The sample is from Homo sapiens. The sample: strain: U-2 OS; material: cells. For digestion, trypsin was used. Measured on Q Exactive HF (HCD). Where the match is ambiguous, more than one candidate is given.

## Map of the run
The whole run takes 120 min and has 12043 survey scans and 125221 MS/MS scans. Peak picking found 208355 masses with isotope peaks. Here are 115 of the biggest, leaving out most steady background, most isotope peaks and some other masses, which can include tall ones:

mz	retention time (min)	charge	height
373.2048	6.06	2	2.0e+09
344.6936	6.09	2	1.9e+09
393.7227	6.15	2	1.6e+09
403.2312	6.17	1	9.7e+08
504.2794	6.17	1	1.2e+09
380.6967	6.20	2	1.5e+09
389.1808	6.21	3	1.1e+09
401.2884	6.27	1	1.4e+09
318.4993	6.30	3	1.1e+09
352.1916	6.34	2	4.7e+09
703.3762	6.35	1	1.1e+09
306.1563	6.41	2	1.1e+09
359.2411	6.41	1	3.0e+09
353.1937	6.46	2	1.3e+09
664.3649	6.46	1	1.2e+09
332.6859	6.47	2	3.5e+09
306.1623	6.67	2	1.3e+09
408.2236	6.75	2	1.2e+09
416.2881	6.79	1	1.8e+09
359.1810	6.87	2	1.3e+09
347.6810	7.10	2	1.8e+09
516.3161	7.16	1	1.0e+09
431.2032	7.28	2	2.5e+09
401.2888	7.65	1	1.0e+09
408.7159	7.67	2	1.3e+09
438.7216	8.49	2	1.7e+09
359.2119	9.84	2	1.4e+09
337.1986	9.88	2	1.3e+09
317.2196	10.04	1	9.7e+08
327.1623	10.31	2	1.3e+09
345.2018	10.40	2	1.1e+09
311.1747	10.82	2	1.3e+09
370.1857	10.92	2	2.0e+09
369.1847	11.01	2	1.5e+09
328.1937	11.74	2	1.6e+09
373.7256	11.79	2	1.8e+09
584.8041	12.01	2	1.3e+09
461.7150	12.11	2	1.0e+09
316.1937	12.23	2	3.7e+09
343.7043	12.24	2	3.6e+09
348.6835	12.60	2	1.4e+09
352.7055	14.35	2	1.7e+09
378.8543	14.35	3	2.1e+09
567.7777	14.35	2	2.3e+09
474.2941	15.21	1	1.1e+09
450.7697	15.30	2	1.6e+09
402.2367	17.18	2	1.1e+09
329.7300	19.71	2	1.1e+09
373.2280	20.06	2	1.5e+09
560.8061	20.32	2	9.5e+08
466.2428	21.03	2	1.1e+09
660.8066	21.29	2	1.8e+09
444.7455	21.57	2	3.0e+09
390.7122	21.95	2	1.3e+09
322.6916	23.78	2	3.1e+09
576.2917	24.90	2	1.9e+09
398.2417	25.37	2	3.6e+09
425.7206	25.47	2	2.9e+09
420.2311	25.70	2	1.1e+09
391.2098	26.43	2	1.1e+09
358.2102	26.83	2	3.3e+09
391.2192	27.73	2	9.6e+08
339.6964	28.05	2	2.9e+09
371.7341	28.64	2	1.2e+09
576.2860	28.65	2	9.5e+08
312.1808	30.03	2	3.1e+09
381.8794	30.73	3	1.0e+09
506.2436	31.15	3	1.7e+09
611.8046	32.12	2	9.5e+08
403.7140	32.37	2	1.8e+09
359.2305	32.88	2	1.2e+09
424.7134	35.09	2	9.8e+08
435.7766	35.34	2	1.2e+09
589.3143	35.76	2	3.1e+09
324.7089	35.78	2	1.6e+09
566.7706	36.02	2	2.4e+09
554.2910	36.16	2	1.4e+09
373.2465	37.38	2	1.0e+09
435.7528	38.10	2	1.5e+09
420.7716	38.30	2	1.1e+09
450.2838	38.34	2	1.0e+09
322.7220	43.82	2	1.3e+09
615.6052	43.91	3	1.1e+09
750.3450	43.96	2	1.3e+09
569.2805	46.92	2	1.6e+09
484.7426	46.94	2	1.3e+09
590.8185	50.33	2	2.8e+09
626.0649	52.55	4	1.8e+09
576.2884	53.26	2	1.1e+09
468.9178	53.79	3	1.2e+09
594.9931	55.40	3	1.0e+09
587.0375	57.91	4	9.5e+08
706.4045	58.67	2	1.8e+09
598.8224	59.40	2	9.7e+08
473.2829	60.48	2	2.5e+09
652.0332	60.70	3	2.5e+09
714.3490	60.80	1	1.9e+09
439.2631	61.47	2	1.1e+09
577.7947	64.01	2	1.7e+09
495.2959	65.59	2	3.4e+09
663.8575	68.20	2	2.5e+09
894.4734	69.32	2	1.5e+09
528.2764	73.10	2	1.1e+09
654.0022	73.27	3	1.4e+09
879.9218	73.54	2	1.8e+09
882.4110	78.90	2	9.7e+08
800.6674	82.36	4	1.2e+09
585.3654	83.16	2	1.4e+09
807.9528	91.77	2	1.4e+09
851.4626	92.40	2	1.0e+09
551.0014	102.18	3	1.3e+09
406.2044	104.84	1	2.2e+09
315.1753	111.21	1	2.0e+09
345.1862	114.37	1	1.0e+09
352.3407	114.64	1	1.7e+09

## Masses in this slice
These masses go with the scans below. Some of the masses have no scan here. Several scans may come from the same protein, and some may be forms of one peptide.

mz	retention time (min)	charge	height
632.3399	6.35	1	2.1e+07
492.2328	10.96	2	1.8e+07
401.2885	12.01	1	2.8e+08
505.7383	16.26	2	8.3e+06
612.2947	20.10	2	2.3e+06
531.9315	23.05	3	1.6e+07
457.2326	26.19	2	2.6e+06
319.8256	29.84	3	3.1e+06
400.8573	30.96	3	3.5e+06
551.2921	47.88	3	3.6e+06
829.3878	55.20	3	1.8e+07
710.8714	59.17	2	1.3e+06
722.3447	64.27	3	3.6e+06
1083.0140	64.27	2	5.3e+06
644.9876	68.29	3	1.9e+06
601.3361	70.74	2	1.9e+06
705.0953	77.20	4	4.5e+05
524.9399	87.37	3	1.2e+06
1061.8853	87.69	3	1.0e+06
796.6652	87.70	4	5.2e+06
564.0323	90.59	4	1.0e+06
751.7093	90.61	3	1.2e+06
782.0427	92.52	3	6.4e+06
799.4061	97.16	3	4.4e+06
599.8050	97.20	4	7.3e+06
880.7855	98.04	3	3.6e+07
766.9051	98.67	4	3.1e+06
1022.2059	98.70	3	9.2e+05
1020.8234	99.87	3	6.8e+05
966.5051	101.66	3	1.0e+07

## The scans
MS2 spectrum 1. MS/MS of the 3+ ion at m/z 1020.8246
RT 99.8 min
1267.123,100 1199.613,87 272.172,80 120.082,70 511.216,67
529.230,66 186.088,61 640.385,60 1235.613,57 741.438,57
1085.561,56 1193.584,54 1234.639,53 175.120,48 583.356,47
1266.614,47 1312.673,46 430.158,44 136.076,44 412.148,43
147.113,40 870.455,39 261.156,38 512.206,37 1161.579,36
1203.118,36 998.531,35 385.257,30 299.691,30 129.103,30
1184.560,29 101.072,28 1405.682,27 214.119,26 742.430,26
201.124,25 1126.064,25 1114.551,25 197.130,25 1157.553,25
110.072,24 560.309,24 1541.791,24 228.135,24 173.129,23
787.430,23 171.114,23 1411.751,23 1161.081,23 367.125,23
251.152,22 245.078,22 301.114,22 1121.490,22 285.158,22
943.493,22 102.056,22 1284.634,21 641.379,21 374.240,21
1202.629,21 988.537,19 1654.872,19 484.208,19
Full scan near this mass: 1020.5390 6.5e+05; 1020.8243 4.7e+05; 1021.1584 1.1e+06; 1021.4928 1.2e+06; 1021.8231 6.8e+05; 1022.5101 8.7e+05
Fragment annotation: Q immonium at 101.07 | a1 at 102.06 | H immonium at 110.07 | F immonium at 120.08 | y1 at 175.12 | internal AN at 186.09 | internal NV at 214.12 | internal LN at 228.14 | b2 at 245.08 | y2 at 272.17 | internal ANV at 285.16 | internal DAN at 301.11 | y3 at 385.26 | b4-18 at 412.15 | b4 at 430.16 | b5-18 at 511.22 | b5-17 at 512.21 | b5 at 529.23 | y5 at 583.36 | y6 at 640.39 | y7 at 741.44 | y8 at 870.46 | y9 at 998.53 | y10 at 1085.56 | y21^2 at 1157.55 | y22-17^2 at 1184.56 | y11 at 1199.61 | y23^2 at 1266.61 | y23^2+i at 1267.12 | y12 at 1312.67 | y13 at 1411.75
Rank 1: EDANVFASAM(ox)M(ox)HALEVLNSQETGPTLPR (near certain, 99%)
Source protein: Protein enabled homolog (ENAH, Q8N8S7)

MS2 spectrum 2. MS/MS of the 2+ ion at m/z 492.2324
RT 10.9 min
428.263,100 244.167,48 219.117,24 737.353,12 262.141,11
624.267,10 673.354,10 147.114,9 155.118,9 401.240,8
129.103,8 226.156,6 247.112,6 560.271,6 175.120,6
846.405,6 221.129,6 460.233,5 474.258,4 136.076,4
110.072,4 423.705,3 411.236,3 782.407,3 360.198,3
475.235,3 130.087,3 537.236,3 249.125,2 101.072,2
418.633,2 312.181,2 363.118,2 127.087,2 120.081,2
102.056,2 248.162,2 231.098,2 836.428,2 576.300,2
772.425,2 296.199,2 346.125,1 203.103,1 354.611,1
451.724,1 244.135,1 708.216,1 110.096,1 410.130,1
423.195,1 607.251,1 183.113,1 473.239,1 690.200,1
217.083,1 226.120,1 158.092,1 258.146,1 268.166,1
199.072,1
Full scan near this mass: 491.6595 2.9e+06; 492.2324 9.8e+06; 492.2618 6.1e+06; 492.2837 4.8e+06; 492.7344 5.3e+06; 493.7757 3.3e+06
Fragment annotation: E immonium at 102.06 | y1-18 at 129.10 | y1-17 at 130.09 | y1 at 147.11 | b2-64 at 183.11 | a2 at 219.12 | b2 at 247.11 | y2-18 at 258.15 | b3-64 at 296.20 | b3 at 360.20 | y3 at 423.20 | precursor-64^2 at 460.23 | y4-64 at 473.24 | y4 at 537.24 | y5-64 at 560.27 | y5 at 624.27 | y6-64 at 673.35 | y6 at 737.35 | y7-64 at 772.43 | y7 at 836.43
Rank 1: M(ox)VLSNM(ox)EK (near certain, 99%)
Source protein: Inositol monophosphatase 1 (IMPA1, P29218)

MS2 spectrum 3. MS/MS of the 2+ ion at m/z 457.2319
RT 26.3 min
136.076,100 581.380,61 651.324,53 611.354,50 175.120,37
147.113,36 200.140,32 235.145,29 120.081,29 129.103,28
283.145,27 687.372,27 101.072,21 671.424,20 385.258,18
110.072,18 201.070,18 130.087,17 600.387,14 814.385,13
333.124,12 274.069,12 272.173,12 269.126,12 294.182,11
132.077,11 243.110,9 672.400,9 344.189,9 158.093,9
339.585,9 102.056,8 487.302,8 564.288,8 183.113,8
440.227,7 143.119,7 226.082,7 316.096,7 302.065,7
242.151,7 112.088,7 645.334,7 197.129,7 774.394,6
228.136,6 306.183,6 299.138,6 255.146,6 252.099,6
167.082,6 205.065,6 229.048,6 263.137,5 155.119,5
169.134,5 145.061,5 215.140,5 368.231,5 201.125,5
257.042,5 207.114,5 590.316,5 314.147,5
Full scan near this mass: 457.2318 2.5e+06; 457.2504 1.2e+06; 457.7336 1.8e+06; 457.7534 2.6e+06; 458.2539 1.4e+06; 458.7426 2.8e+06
Fragment annotation: Q immonium at 101.07 | R-17 immonium at 112.09 | F immonium at 120.08 | Y immonium at 136.08 | y1-17 at 158.09 | y1 at 175.12 | a2 at 235.15 | b2 at 263.14 | y4 at 564.29 | y5 at 651.32 | y6 at 814.39
Rank 1: VYSFQNR (near certain, 98%)
Source protein: Origin recognition complex subunit 2 (ORC2, Q13416) (or a close relative)

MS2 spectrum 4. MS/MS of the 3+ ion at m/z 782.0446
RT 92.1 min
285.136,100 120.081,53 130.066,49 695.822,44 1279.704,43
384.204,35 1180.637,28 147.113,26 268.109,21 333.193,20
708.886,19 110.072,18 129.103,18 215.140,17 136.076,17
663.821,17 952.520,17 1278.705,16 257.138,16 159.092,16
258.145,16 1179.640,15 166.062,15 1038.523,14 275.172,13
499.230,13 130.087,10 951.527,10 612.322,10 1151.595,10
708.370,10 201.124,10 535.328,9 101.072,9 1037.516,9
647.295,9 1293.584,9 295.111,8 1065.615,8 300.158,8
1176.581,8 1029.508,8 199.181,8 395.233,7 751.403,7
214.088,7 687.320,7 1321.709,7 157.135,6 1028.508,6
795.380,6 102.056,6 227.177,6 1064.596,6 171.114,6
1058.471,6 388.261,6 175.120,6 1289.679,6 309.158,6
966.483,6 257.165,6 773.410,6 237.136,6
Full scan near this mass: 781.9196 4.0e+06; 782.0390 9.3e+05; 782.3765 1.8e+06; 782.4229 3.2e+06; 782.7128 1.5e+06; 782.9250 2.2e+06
Fragment annotation: Q immonium at 101.07 | E immonium at 102.06 | F immonium at 120.08 | y1-18 at 129.10 | y1-17 at 130.09 | y1 at 147.11 | W immonium at 159.09 | b2 at 295.11 | internal EAV at 300.16 | internal PPN at 309.16 | y2 at 333.19 | y11^2 at 647.30 | y12-64^2 at 663.82 | y12^2 at 695.82 | y11 at 1293.58
Rank 1: FM(ox)VQTIFAPPNTSDM(ox)EAVWK (very likely, 90%)
Source protein: Vesicle-associated membrane protein-associated protein A (VAPA, Q9P0L0)
Probably co-isolated: FHVDISLTDFIQK, charge 2, m/z 781.92; its peaks: y2 at 275.17 | b2 at 285.14 | b3 at 384.20 | b4 at 499.23 | y4 at 535.33 | y6 at 751.40 | b9 at 1028.51 | y9 at 1064.60 | y11 at 1278.71

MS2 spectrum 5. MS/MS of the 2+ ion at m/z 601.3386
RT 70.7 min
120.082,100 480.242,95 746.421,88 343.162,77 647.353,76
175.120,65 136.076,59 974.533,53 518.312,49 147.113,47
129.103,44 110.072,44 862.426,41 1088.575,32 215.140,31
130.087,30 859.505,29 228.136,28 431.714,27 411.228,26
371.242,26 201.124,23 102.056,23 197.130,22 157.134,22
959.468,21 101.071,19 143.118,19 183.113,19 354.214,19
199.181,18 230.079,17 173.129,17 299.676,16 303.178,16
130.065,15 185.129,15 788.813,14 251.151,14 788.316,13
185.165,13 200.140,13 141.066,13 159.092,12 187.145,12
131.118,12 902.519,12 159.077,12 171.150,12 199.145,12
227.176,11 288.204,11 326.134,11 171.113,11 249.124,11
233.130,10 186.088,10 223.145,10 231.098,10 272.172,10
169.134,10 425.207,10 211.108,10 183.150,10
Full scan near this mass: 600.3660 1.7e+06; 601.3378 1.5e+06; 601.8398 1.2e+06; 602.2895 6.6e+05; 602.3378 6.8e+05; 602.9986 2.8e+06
Fragment annotation: E immonium at 102.06 | F immonium at 120.08 | internal PV-28 at 169.13 | y1 at 175.12 | internal PV at 197.13 | a2 at 200.14 | b2-17 at 211.11 | b2 at 228.14 | internal ND at 230.08 | b3-17 at 326.13 | b3 at 343.16 | y3-17 at 354.21 | y3 at 371.24 | y4 at 518.31 | y5 at 647.35 | y6 at 746.42 | y7 at 859.51 | y8 at 974.53 | y9 at 1088.58
Rank 1: INDLVEFPVR (near certain, 99%)
Source protein: Ubiquitin carboxyl-terminal hydrolase 19 (USP19, O94966)

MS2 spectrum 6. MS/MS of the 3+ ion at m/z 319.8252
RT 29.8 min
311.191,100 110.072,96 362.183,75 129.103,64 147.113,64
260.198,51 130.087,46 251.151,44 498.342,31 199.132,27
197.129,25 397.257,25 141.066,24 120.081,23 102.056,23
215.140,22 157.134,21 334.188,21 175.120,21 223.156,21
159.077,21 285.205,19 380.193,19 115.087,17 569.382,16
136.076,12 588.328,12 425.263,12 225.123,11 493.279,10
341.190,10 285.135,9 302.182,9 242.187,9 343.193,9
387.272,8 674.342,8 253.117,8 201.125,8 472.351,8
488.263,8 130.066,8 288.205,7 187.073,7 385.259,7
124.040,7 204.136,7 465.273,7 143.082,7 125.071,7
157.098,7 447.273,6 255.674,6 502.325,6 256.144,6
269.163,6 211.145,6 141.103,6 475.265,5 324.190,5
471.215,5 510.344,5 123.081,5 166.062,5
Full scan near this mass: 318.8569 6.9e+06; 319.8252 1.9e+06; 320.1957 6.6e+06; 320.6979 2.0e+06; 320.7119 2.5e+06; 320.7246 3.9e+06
Fragment annotation: E immonium at 102.06 | H immonium at 110.07 | F immonium at 120.08 | y1-18 at 129.10 | y1-17 at 130.09 | y1 at 147.11 | a2 at 159.08 | b2 at 187.07 | y2 at 204.14 | y3 at 341.19 | internal WFH at 471.22 | y4 at 488.26 | y5 at 674.34
Rank 1: GEPWFHGK (near certain, 99%)
Source protein: SHC-transforming protein 1 (SHC1, P29353)

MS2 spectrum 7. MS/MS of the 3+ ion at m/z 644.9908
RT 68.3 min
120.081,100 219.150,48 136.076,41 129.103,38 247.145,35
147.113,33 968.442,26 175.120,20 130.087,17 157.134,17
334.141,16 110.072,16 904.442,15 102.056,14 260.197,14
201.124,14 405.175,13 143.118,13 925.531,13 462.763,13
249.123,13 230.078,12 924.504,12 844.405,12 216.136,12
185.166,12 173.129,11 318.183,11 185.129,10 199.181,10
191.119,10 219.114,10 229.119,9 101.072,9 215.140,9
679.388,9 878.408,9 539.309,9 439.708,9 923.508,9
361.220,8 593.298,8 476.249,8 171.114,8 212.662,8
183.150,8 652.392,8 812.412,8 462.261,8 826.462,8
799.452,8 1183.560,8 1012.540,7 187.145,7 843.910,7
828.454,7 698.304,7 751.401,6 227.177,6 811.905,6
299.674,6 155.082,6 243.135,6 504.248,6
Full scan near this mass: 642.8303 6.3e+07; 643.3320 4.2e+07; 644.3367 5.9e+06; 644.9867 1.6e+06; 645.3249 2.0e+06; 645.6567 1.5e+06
Fragment annotation: E immonium at 102.06 | F immonium at 120.08 | y1-18 at 129.10 | y1-17 at 130.09 | Y immonium at 136.08 | y1 at 147.11 | a2 at 219.15 | b2 at 247.15 | y2 at 260.20 | b3 at 318.18 | internal AFD at 334.14 | y15-64^2 at 811.91 | y15-64^2+i at 812.41 | y15^2 at 843.91 | y15^2+i at 844.41 | y8-64 at 904.44 | y8 at 968.44 | y10 at 1183.56
Rank 1: VFAFDAVSKPGM(ox)DYELK (very likely, 90%)
Source protein: Probable E3 ubiquitin-protein ligase IRF2BPL (IRF2BPL, Q9H1B7)

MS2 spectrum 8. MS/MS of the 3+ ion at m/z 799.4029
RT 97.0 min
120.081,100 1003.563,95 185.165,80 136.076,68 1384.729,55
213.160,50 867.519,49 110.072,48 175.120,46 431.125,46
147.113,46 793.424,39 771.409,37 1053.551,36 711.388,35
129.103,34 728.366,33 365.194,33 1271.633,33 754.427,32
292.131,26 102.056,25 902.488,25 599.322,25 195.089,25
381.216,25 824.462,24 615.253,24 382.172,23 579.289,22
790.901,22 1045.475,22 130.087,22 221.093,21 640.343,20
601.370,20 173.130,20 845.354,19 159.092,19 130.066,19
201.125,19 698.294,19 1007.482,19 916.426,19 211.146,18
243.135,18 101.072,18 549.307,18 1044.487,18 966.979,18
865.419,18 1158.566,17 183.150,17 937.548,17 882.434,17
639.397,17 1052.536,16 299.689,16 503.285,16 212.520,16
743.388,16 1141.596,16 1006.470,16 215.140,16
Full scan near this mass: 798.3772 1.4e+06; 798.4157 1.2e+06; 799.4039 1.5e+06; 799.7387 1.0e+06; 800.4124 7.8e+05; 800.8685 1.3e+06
Fragment annotation: Q immonium at 101.07 | H immonium at 110.07 | F immonium at 120.08 | y1-18 at 129.10 | y1-17 at 130.09 | y1 at 147.11 | W immonium at 159.09 | y4-18^2 at 243.14 | b3 at 365.19 | y4 at 503.29 | y5 at 640.34 | y6 at 711.39 | y7 at 824.46 | y8 at 937.55 | y17^2 at 966.98 | y10 at 1141.60 | y11-17 at 1271.63
Rank 1: LNHVGDWGTQFGM(ox)LIAHLQDK (very likely, 90%)
Source protein: Arginine--tRNA ligase, cytoplasmic (RARS1, P54136)

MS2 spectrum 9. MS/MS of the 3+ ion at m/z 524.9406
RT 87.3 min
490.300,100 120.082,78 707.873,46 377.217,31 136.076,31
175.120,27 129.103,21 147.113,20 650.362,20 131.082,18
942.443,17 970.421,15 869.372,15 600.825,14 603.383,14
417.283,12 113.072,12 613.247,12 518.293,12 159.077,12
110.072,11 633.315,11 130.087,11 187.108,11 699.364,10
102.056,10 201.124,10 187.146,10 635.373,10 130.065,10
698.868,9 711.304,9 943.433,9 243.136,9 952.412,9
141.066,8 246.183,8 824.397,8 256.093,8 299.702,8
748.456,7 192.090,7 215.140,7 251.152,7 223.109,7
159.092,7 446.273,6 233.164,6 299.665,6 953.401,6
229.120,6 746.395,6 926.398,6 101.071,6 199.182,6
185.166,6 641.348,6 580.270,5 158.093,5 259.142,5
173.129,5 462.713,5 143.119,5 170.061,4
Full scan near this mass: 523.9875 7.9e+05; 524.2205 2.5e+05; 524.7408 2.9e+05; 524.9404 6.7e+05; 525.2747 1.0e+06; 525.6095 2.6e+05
Fragment annotation: nothing assigned
Rank 1: no confident match

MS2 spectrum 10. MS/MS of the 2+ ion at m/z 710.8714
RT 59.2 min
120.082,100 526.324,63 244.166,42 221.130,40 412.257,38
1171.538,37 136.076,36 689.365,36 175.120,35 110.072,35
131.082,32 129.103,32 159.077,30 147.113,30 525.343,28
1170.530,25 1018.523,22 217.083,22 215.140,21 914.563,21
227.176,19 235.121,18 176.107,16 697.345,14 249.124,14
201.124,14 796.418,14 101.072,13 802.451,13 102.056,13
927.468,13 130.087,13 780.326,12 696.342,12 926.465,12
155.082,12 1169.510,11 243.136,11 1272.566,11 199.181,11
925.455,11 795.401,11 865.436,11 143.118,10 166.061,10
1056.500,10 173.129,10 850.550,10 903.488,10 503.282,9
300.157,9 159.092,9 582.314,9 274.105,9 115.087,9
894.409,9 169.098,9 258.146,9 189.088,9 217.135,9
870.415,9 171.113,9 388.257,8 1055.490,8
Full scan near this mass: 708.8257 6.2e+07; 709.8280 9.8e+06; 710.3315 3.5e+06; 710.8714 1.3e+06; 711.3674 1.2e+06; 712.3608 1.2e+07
Fragment annotation: nothing assigned
Rank 1: none found

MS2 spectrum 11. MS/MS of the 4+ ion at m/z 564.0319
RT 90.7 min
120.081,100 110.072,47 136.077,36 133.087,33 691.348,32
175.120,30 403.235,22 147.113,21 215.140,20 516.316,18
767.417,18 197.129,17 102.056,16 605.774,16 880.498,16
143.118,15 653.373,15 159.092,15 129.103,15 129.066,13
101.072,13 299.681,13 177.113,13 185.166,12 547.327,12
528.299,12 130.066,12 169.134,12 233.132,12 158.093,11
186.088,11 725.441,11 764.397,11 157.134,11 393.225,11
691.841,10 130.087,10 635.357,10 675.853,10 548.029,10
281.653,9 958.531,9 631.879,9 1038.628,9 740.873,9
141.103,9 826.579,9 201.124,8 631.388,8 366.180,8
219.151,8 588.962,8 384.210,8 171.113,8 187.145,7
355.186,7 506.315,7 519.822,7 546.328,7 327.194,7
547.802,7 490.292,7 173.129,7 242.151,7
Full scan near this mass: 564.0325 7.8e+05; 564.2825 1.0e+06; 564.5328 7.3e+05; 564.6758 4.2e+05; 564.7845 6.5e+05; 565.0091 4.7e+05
Fragment annotation: E immonium at 102.06 | H immonium at 110.07 | F immonium at 120.08 | y1-17 at 158.09 | y1 at 175.12 | b2-64 at 197.13 | a2 at 233.13 | y5^2 at 327.19 | internal EVH at 366.18 | y6^2 at 384.21 | y3 at 403.24 | y8^2 at 490.29 | y4 at 516.32 | y9^2 at 547.80 | precursor-64^4 at 548.03 | y15^3 at 588.96 | y5-18 at 635.36 | y5 at 653.37 | y12^2 at 691.35 | y13^2 at 740.87 | y6 at 767.42 | y7 at 880.50
Rank 1: M(ox)LEVHFVGDDDVLNHILDR (near certain, 99%)
Source protein: Origin recognition complex subunit 2 (ORC2, Q13416)

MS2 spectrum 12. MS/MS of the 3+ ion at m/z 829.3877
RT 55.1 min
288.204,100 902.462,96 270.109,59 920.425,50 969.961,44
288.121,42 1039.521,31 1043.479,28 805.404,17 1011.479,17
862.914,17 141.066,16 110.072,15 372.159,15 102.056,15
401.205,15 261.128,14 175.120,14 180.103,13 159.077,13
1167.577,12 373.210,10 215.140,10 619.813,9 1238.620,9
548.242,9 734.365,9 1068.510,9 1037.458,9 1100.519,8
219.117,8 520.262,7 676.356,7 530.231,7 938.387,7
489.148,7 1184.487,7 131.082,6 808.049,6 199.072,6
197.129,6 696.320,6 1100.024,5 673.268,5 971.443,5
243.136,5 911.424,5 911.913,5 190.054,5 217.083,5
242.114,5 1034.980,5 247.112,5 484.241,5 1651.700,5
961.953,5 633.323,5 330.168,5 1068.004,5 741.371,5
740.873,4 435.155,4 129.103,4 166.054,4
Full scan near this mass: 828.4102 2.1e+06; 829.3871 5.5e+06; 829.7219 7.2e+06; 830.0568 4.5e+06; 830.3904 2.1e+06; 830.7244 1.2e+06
Fragment annotation: E immonium at 102.06 | H immonium at 110.07 | a2 at 131.08 | b2-18 at 141.07 | b2 at 159.08 | y1 at 175.12 | internal SE-18 at 199.07 | internal EI-28 at 215.14 | internal SE at 217.08 | internal M(ox)V-28 at 219.12 | internal EI at 243.14 | internal M(ox)V at 247.11 | internal IM(ox) at 261.13 | b3-18 at 270.11 | b3 at 288.12 | y2 at 288.20 | internal SEI at 330.17 | a4 at 373.21 | b4 at 401.21 | b5-64 at 484.24 | internal DDEE at 489.15 | y9^2 at 520.26 | b5-18 at 530.23 | b5 at 548.24 | y11^2 at 619.81 | y5 at 633.32 | y12^2 at 676.36 | y6 at 734.37 | y13^2 at 740.87 | y13^2+i at 741.37 | y7 at 805.40 | precursor-64^3 at 808.05 | y15^2 at 862.91 | y8 at 902.46 | y16-18^2 at 911.42 | y16-17^2 at 911.91 | y16^2 at 920.43 | y17^2 at 969.96 | y18-64^2 at 1011.48 | y9 at 1039.52 | y18^2 at 1043.48 | y19^2 at 1100.02 | y19^2+i at 1100.52 | y10 at 1167.58 | y11 at 1238.62
Rank 1: ASEIM(ox)VDDEELAQHPATTEDIR (near certain, 99%)
Source protein: pre-rRNA 2'-O-ribose RNA methyltransferase FTSJ3 (FTSJ3, Q8IY81)

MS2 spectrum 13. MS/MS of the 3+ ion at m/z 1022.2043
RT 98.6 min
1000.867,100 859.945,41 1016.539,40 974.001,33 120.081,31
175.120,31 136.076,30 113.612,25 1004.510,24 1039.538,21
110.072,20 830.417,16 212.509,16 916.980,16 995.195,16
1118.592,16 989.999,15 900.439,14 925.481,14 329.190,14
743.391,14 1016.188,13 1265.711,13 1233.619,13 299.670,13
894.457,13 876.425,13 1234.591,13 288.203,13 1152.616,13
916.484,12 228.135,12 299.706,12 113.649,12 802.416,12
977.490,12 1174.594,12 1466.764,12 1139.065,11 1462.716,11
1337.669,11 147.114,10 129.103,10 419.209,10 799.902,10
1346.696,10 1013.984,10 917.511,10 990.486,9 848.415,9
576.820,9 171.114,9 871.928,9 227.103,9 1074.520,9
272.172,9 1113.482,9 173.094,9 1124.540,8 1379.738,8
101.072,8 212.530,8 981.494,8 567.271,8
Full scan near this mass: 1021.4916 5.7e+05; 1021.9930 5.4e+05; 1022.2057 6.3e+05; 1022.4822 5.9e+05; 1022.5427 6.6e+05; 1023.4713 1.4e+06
Fragment annotation: Q immonium at 101.07 | H immonium at 110.07 | internal LG at 171.11 | b2 at 173.09 | y1 at 175.12 | internal PE at 227.10 | internal LGG at 228.14 | y2 at 288.20 | b3 at 329.19 | b10^2 at 576.82 | y14^2 at 799.90 | b15^2 at 802.42 | b16^2 at 859.95 | y16^2 at 871.93 | y17^2 at 900.44 | b17^2 at 916.48 | b17^2+i at 916.98 | y8 at 917.51 | b18^2 at 974.00 | precursor-64^3 at 1000.87 | y19-18^2 at 1004.51 | precursor-18^3 at 1016.19 | precursor-17^3 at 1016.54 | b9 at 1039.54 | b20^2 at 1074.52 | y10 at 1118.59 | b10 at 1152.62 | y11 at 1233.62 | b11 at 1265.71 | y12 at 1346.70 | b13 at 1379.74 | b14 at 1466.76
Rank 1: ATRPEELLELLGGSHDLDSNQAAM(ox)VLIR (near certain, 99%)
Source protein: FAST kinase domain-containing protein 4 (TBRG4, Q969Z0)

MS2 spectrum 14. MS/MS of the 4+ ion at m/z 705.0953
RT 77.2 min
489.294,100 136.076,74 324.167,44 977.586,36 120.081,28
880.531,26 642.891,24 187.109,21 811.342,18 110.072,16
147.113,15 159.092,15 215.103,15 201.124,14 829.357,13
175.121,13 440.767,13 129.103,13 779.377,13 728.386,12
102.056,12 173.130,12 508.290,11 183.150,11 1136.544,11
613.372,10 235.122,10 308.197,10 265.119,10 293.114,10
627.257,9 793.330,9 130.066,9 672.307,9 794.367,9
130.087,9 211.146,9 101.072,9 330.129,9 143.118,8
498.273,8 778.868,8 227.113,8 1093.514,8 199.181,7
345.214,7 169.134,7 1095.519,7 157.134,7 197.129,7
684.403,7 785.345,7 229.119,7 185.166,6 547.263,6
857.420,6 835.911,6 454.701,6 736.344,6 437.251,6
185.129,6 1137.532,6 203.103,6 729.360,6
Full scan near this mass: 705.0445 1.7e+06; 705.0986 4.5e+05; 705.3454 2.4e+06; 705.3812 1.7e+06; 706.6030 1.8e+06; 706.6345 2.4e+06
Fragment annotation: E immonium at 102.06 | H immonium at 110.07 | Y immonium at 136.08 | b2 at 203.10 | y2 at 227.11 | y3 at 324.17 | y4 at 437.25 | y5 at 508.29 | y7 at 728.39 | b16^2 at 794.37 | y8 at 857.42
Rank 1: TTGIVM(ox)DSGDGVTHTVPIYEGYALPHA (very likely, 90%)
Source protein: Actin, cytoplasmic 2 (ACTG1, P63261) (or a close relative)

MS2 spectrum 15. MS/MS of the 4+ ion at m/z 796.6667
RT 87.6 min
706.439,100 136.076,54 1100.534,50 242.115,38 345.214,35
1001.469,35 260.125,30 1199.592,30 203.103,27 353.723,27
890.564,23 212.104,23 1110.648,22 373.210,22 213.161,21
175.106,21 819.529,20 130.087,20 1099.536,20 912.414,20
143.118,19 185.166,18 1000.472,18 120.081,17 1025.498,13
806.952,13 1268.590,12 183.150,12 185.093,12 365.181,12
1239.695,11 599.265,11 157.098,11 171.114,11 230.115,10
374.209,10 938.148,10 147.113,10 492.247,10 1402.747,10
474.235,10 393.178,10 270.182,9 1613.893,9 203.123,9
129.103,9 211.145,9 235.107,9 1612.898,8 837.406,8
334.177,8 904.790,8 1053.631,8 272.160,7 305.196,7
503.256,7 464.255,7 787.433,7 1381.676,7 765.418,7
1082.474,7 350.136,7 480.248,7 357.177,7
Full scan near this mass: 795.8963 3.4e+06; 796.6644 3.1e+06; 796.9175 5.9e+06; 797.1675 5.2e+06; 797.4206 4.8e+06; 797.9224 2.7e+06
Fragment annotation: internal GV-28 at 129.10 | Y immonium at 136.08 | internal GI-28 at 143.12 | internal GV at 157.10 | internal GI at 171.11 | a2 at 175.11 | internal PI-28 at 183.15 | b2-18 at 185.09 | internal IV-28 at 185.17 | b2 at 203.10 | internal PI at 211.15 | internal IV at 213.16 | internal YA at 235.11 | b3-18 at 242.12 | b3 at 260.13 | internal GIV at 270.18 | internal TGI at 272.16 | y5^2 at 305.20 | y6-17^2 at 345.21 | internal YEG at 350.14 | y6^2 at 353.72 | b4 at 373.21 | internal PIY at 374.21 | internal PIYE at 503.26 | y6 at 706.44 | y14^2 at 806.95 | y7 at 819.53 | y8 at 890.56 | y25^3 at 904.79 | y9 at 1053.63 | y10 at 1110.65 | y11 at 1239.70 | y12 at 1402.75 | y14 at 1612.90 | y14+i at 1613.89
Rank 1: TTGIVMDSGDGVTHTVPIYEGYALPHAILR (very likely, 90%)
Source protein: Actin, cytoplasmic 2 (ACTG1, P63261) (or a close relative)
Probably co-isolated: GTAYVVYEDIFDAK, charge 2, m/z 795.89; its peaks: y1 at 147.11 | b3 at 230.12 | b4 at 393.18 | y4 at 480.25 | b5 at 492.25 | y7 at 837.41 | y8 at 1000.47 | y9 at 1099.54

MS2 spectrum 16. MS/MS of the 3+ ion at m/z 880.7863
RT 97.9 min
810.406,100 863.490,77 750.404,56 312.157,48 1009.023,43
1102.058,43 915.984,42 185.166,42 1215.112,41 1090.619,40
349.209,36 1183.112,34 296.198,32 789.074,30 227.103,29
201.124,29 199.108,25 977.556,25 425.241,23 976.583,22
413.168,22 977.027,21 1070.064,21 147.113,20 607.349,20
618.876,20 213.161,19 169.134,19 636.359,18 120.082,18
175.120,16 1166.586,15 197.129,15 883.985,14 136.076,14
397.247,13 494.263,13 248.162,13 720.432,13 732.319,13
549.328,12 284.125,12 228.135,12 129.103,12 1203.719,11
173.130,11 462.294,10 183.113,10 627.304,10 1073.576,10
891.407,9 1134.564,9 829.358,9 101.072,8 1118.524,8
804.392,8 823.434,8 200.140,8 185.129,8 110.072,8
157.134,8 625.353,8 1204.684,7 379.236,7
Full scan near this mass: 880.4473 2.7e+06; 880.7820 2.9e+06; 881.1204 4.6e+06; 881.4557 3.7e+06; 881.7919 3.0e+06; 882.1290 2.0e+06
Fragment annotation: nothing assigned
Rank 1: no confident match

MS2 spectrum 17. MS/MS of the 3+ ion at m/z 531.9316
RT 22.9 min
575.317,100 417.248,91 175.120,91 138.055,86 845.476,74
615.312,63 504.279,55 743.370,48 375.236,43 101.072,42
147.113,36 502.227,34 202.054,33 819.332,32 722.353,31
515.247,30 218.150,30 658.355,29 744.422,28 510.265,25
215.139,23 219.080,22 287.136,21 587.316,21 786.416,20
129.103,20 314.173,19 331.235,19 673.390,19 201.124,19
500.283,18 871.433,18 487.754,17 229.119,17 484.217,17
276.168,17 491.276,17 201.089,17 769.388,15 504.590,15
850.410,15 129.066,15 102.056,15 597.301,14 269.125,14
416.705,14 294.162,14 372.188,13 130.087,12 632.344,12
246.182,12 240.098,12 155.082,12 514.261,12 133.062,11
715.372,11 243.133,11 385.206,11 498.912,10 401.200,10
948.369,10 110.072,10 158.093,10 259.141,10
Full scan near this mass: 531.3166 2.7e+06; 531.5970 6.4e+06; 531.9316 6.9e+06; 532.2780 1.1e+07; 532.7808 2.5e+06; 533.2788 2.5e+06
Fragment annotation: nothing assigned
Rank 1: unassigned

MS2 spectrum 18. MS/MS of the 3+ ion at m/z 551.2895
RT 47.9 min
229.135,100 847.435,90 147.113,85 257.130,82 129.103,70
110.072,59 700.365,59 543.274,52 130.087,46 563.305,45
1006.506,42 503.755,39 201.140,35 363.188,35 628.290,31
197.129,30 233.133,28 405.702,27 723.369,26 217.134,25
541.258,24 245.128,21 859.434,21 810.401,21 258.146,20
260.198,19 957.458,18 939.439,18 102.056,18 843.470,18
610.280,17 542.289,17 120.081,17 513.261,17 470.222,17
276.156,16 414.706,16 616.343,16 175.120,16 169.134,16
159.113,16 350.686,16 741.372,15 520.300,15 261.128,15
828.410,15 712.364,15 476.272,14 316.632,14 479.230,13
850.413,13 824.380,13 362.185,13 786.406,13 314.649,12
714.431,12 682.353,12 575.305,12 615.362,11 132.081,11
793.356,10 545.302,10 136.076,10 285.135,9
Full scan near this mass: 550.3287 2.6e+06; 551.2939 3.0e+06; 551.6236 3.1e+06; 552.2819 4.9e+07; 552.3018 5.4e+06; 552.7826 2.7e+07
Fragment annotation: E immonium at 102.06 | a2 at 169.13 | y1 at 175.12 | b2 at 197.13 | y4 at 545.30 | b6 at 616.34 | y7 at 850.41
Rank 1: VPPPPQSVSM(ox)AEQLR (very likely, 90%)
Source protein: SHC-transforming protein 1 (SHC1, P29353)

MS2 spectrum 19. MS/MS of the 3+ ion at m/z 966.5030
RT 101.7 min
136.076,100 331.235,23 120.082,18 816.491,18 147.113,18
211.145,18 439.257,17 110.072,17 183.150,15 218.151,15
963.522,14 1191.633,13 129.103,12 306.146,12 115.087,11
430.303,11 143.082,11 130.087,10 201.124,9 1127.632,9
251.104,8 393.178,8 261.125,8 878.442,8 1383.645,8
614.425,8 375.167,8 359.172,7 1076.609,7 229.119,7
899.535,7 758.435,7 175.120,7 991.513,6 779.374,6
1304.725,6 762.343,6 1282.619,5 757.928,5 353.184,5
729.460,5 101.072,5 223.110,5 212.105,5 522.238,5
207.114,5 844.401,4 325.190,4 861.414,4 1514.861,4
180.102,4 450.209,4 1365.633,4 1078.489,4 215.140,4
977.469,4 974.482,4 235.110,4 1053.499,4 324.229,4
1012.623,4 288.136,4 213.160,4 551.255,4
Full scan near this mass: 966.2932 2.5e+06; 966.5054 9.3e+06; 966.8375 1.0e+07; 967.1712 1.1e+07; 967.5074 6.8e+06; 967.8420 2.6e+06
Fragment annotation: Q immonium at 101.07 | H immonium at 110.07 | a2 at 115.09 | F immonium at 120.08 | y1-18 at 129.10 | y1-17 at 130.09 | Y immonium at 136.08 | b2 at 143.08 | y1 at 147.11 | internal PL-28 at 183.15 | y2-17 at 201.12 | internal AY-28 at 207.11 | internal PL at 211.15 | internal LV at 213.16 | y2 at 218.15 | internal YS-28 at 223.11 | internal LD at 229.12 | internal AY at 235.11 | internal YS at 251.10 | internal LM(ox) at 261.13 | b3-18 at 288.14 | b3 at 306.15 | internal PLL at 324.23 | y3 at 331.24 | b4-18 at 375.17 | b4 at 393.18 | y4 at 430.30 | internal PLLD at 439.26 | b5-18 at 522.24 | y6 at 614.43 | y7 at 729.46 | y14^2 at 757.93 | y14^2+i at 758.44 | y8 at 816.49 | y9 at 963.52 | y10 at 1076.61 | y11-64 at 1127.63 | y11 at 1191.63 | y12 at 1304.73 | b12-18 at 1365.63 | b12 at 1383.65 | y14 at 1514.86
Rank 1: AAYSFYNVHTQTPLLDLM(ox)SDALVLAK (near certain, 99%)
Source protein: Glycylpeptide N-tetradecanoyltransferase 1 (NMT1, P30419)

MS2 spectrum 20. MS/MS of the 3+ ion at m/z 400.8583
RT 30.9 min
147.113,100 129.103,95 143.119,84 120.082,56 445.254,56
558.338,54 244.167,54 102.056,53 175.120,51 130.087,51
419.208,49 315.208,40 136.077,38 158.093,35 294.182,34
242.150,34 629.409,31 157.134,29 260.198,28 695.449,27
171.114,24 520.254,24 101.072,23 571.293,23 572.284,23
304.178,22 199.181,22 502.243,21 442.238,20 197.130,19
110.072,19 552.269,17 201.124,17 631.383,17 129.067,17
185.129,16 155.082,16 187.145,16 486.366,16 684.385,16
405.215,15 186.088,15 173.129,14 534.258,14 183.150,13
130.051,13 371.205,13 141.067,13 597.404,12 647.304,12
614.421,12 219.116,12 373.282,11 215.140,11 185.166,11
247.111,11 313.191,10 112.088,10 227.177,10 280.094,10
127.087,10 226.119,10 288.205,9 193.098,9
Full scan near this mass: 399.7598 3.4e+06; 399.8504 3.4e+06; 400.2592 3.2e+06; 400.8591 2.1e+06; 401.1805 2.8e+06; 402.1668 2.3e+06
Fragment annotation: E immonium at 102.06 | R-17 immonium at 112.09 | F immonium at 120.08 | y1-18 at 129.10 | y1-17 at 130.09 | y1 at 147.11 | y2 at 294.18 | b2 at 304.18 | y3-18 at 405.22 | b3 at 419.21 | b4-18 at 502.24 | b4 at 520.25 | y4-18 at 534.26 | y4 at 552.27
Rank 1: RFDTEEEFK (near certain, 99%)
Source protein: Arginine--tRNA ligase, cytoplasmic (RARS1, P54136)

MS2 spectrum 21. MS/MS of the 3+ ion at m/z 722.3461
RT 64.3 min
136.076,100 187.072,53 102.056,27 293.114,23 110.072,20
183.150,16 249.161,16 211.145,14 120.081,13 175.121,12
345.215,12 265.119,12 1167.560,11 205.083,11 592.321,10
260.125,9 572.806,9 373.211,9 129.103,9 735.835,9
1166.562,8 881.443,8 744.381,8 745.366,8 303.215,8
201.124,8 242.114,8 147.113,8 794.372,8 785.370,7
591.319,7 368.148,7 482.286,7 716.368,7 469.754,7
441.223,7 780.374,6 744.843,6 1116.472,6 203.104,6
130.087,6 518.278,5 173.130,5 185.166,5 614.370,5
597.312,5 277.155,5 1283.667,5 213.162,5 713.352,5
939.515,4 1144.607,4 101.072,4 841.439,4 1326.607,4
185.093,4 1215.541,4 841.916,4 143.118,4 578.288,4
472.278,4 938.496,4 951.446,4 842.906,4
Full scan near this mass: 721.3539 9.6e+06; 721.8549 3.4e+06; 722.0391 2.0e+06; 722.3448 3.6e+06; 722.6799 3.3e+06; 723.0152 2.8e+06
Against scan 14, the neutral mass is about 652.34 Da lighter. Recurring here: that scan's b2 and b16^2. Shifted by that mass: that scan's y8 to 205.08 (y2 here).
Fragment annotation: E immonium at 102.06 | H immonium at 110.07 | Y immonium at 136.08 | internal VT-28 at 173.13 | internal PI-28 at 183.15 | b2-18 at 185.09 | internal IV-28 at 185.17 | y2-18 at 187.07 | internal VT at 201.12 | b2 at 203.10 | y2 at 205.08 | internal PI at 211.15 | internal IV at 213.16 | b3-18 at 242.11 | internal IY-28 at 249.16 | b3 at 260.13 | internal YE-28 at 265.12 | internal IY at 277.16 | internal YE at 293.11 | a4 at 345.22 | y3 at 368.15 | b4 at 373.21 | b5 at 472.28 | y5 at 578.29 | b15-18^2 at 735.84 | b15^2 at 744.84 | b16-18^2 at 785.37 | b16^2 at 794.37 | b17^2 at 842.91
Rank 1: TTGIVM(ox)DSGDGVTHTVPIYEG (very likely, 90%)
Source protein: Actin, cytoplasmic 2 (ACTG1, P63261) (or a close relative)

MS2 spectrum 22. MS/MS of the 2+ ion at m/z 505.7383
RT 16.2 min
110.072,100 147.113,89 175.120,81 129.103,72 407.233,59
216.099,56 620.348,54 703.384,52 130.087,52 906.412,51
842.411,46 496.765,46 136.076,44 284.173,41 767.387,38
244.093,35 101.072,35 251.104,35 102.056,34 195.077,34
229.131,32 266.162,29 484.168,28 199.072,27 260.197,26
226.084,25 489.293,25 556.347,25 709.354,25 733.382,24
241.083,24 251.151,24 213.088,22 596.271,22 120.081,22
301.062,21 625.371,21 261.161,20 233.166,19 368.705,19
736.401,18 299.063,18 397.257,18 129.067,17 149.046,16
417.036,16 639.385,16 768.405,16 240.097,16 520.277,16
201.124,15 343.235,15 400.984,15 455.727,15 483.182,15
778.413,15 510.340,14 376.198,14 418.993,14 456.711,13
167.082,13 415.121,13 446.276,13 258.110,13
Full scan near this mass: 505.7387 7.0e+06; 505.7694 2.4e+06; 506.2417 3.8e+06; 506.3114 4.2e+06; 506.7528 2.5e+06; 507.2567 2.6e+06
Fragment annotation: E immonium at 102.06 | y1-18 at 129.10 | y1-17 at 130.09 | y1 at 147.11 | a2 at 216.10 | b2-18 at 226.08 | b2 at 244.09 | y2 at 260.20 | y3-64 at 343.24 | y3 at 407.23 | y5-64 at 556.35 | y5 at 620.35 | y6-64 at 703.38 | y6 at 767.39
Rank 1: NEM(ox)NVM(ox)LK (near certain, 99%)
Source protein: Inositol monophosphatase 1 (IMPA1, P29218)

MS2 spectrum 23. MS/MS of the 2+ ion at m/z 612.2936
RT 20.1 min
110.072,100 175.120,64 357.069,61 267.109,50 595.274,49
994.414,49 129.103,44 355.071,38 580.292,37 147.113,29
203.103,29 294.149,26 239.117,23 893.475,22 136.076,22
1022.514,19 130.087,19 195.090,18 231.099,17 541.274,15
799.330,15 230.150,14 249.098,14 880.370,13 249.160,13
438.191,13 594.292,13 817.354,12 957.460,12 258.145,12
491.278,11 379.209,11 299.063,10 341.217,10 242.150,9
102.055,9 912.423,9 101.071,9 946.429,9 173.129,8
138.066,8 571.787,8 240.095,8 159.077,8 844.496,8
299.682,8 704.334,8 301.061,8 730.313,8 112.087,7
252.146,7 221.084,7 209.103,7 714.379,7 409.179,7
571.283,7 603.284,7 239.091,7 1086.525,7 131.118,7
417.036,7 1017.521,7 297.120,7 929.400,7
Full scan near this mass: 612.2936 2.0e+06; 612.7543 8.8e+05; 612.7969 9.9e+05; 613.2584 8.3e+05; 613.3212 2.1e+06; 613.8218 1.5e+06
Fragment annotation: E immonium at 102.06 | H immonium at 110.07 | y1-18 at 129.10 | y1-17 at 130.09 | y1 at 147.11 | y2-64 at 230.15 | a2 at 239.12 | b2-18 at 249.10 | b2 at 267.11 | y2 at 294.15 | b7^2 at 409.18 | precursor-64^2 at 580.29 | precursor-18^2 at 603.28 | b6 at 730.31 | b7-18 at 799.33 | b7 at 817.35 | y8-64 at 893.48 | b8-18 at 912.42 | y8 at 957.46 | y9-64 at 1022.51 | y9 at 1086.53
Rank 1: HETTFNSIM(ox)K (near certain, 99%)
Source protein: Actin, cytoplasmic 2 (ACTG1, P63261) (or a close relative)

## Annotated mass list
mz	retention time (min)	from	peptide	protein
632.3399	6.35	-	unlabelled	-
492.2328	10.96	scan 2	M(ox)VLSNM(ox)EK	IMPA1
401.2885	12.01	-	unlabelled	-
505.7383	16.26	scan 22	NEM(ox)NVM(ox)LK	IMPA1
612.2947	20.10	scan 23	HETTFNSIM(ox)K	ACTG1 (or a close relative)
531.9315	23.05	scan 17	unlabelled	-
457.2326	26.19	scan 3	VYSFQNR	ORC2 (or a close relative)
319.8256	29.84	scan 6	GEPWFHGK	SHC1
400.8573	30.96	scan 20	RFDTEEEFK	RARS1
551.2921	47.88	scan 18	VPPPPQSVSM(ox)AEQLR	SHC1
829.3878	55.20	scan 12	ASEIM(ox)VDDEELAQHPATTEDIR	FTSJ3
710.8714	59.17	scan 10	unlabelled	-
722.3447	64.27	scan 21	TTGIVM(ox)DSGDGVTHTVPIYEG	ACTG1 (or a close relative)
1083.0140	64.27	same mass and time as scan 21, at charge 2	TTGIVM(ox)DSGDGVTHTVPIYEG	ACTG1 (or a close relative)
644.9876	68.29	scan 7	VFAFDAVSKPGM(ox)DYELK	IRF2BPL
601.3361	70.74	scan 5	INDLVEFPVR	USP19
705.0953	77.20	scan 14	TTGIVM(ox)DSGDGVTHTVPIYEGYALPHA	ACTG1 (or a close relative)
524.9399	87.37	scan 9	unlabelled	-
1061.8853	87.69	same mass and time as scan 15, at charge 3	TTGIVMDSGDGVTHTVPIYEGYALPHAILR	ACTG1 (or a close relative)
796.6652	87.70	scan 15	TTGIVMDSGDGVTHTVPIYEGYALPHAILR	ACTG1 (or a close relative)
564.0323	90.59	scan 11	M(ox)LEVHFVGDDDVLNHILDR	ORC2
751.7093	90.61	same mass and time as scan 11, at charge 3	M(ox)LEVHFVGDDDVLNHILDR	ORC2
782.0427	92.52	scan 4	FM(ox)VQTIFAPPNTSDM(ox)EAVWK	VAPA
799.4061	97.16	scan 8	LNHVGDWGTQFGM(ox)LIAHLQDK	RARS1
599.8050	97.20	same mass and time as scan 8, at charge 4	LNHVGDWGTQFGM(ox)LIAHLQDK	RARS1
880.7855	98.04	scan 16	unlabelled	-
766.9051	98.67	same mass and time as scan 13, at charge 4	ATRPEELLELLGGSHDLDSNQAAM(ox)VLIR	TBRG4
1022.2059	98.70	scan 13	ATRPEELLELLGGSHDLDSNQAAM(ox)VLIR	TBRG4
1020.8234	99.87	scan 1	EDANVFASAM(ox)M(ox)HALEVLNSQETGPTLPR	ENAH
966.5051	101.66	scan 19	AAYSFYNVHTQTPLLDLM(ox)SDALVLAK	NMT1

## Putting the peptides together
- Scans 2 and 22: 2 peptides of Inositol monophosphatase 1 (IMPA1, P29218). These scans cover residues 29-36 and 174-181 of its 277 residues.
- Scans 3 and 11: 2 peptides of Origin recognition complex subunit 2 (ORC2, Q13416). These scans cover residues 11-29 and 94-100 of its 577 residues. 1 of the peptides could also come from a close relative.
- Scans 6 and 18: 2 peptides of SHC-transforming protein 1 (SHC1, P29353). These scans cover residues 470-492 of its 583 residues.
- Scans 8 and 20: 2 peptides of Arginine--tRNA ligase, cytoplasmic (RARS1, P54136). These scans cover residues 235-255 and 279-287 of its 660 residues.
- Scans 14, 15, 21 and 23: 4 peptides of Actin, cytoplasmic 2 (ACTG1, P63261). These scans cover residues 148-177 and 275-284 of its 375 residues. Each could also come from a close relative.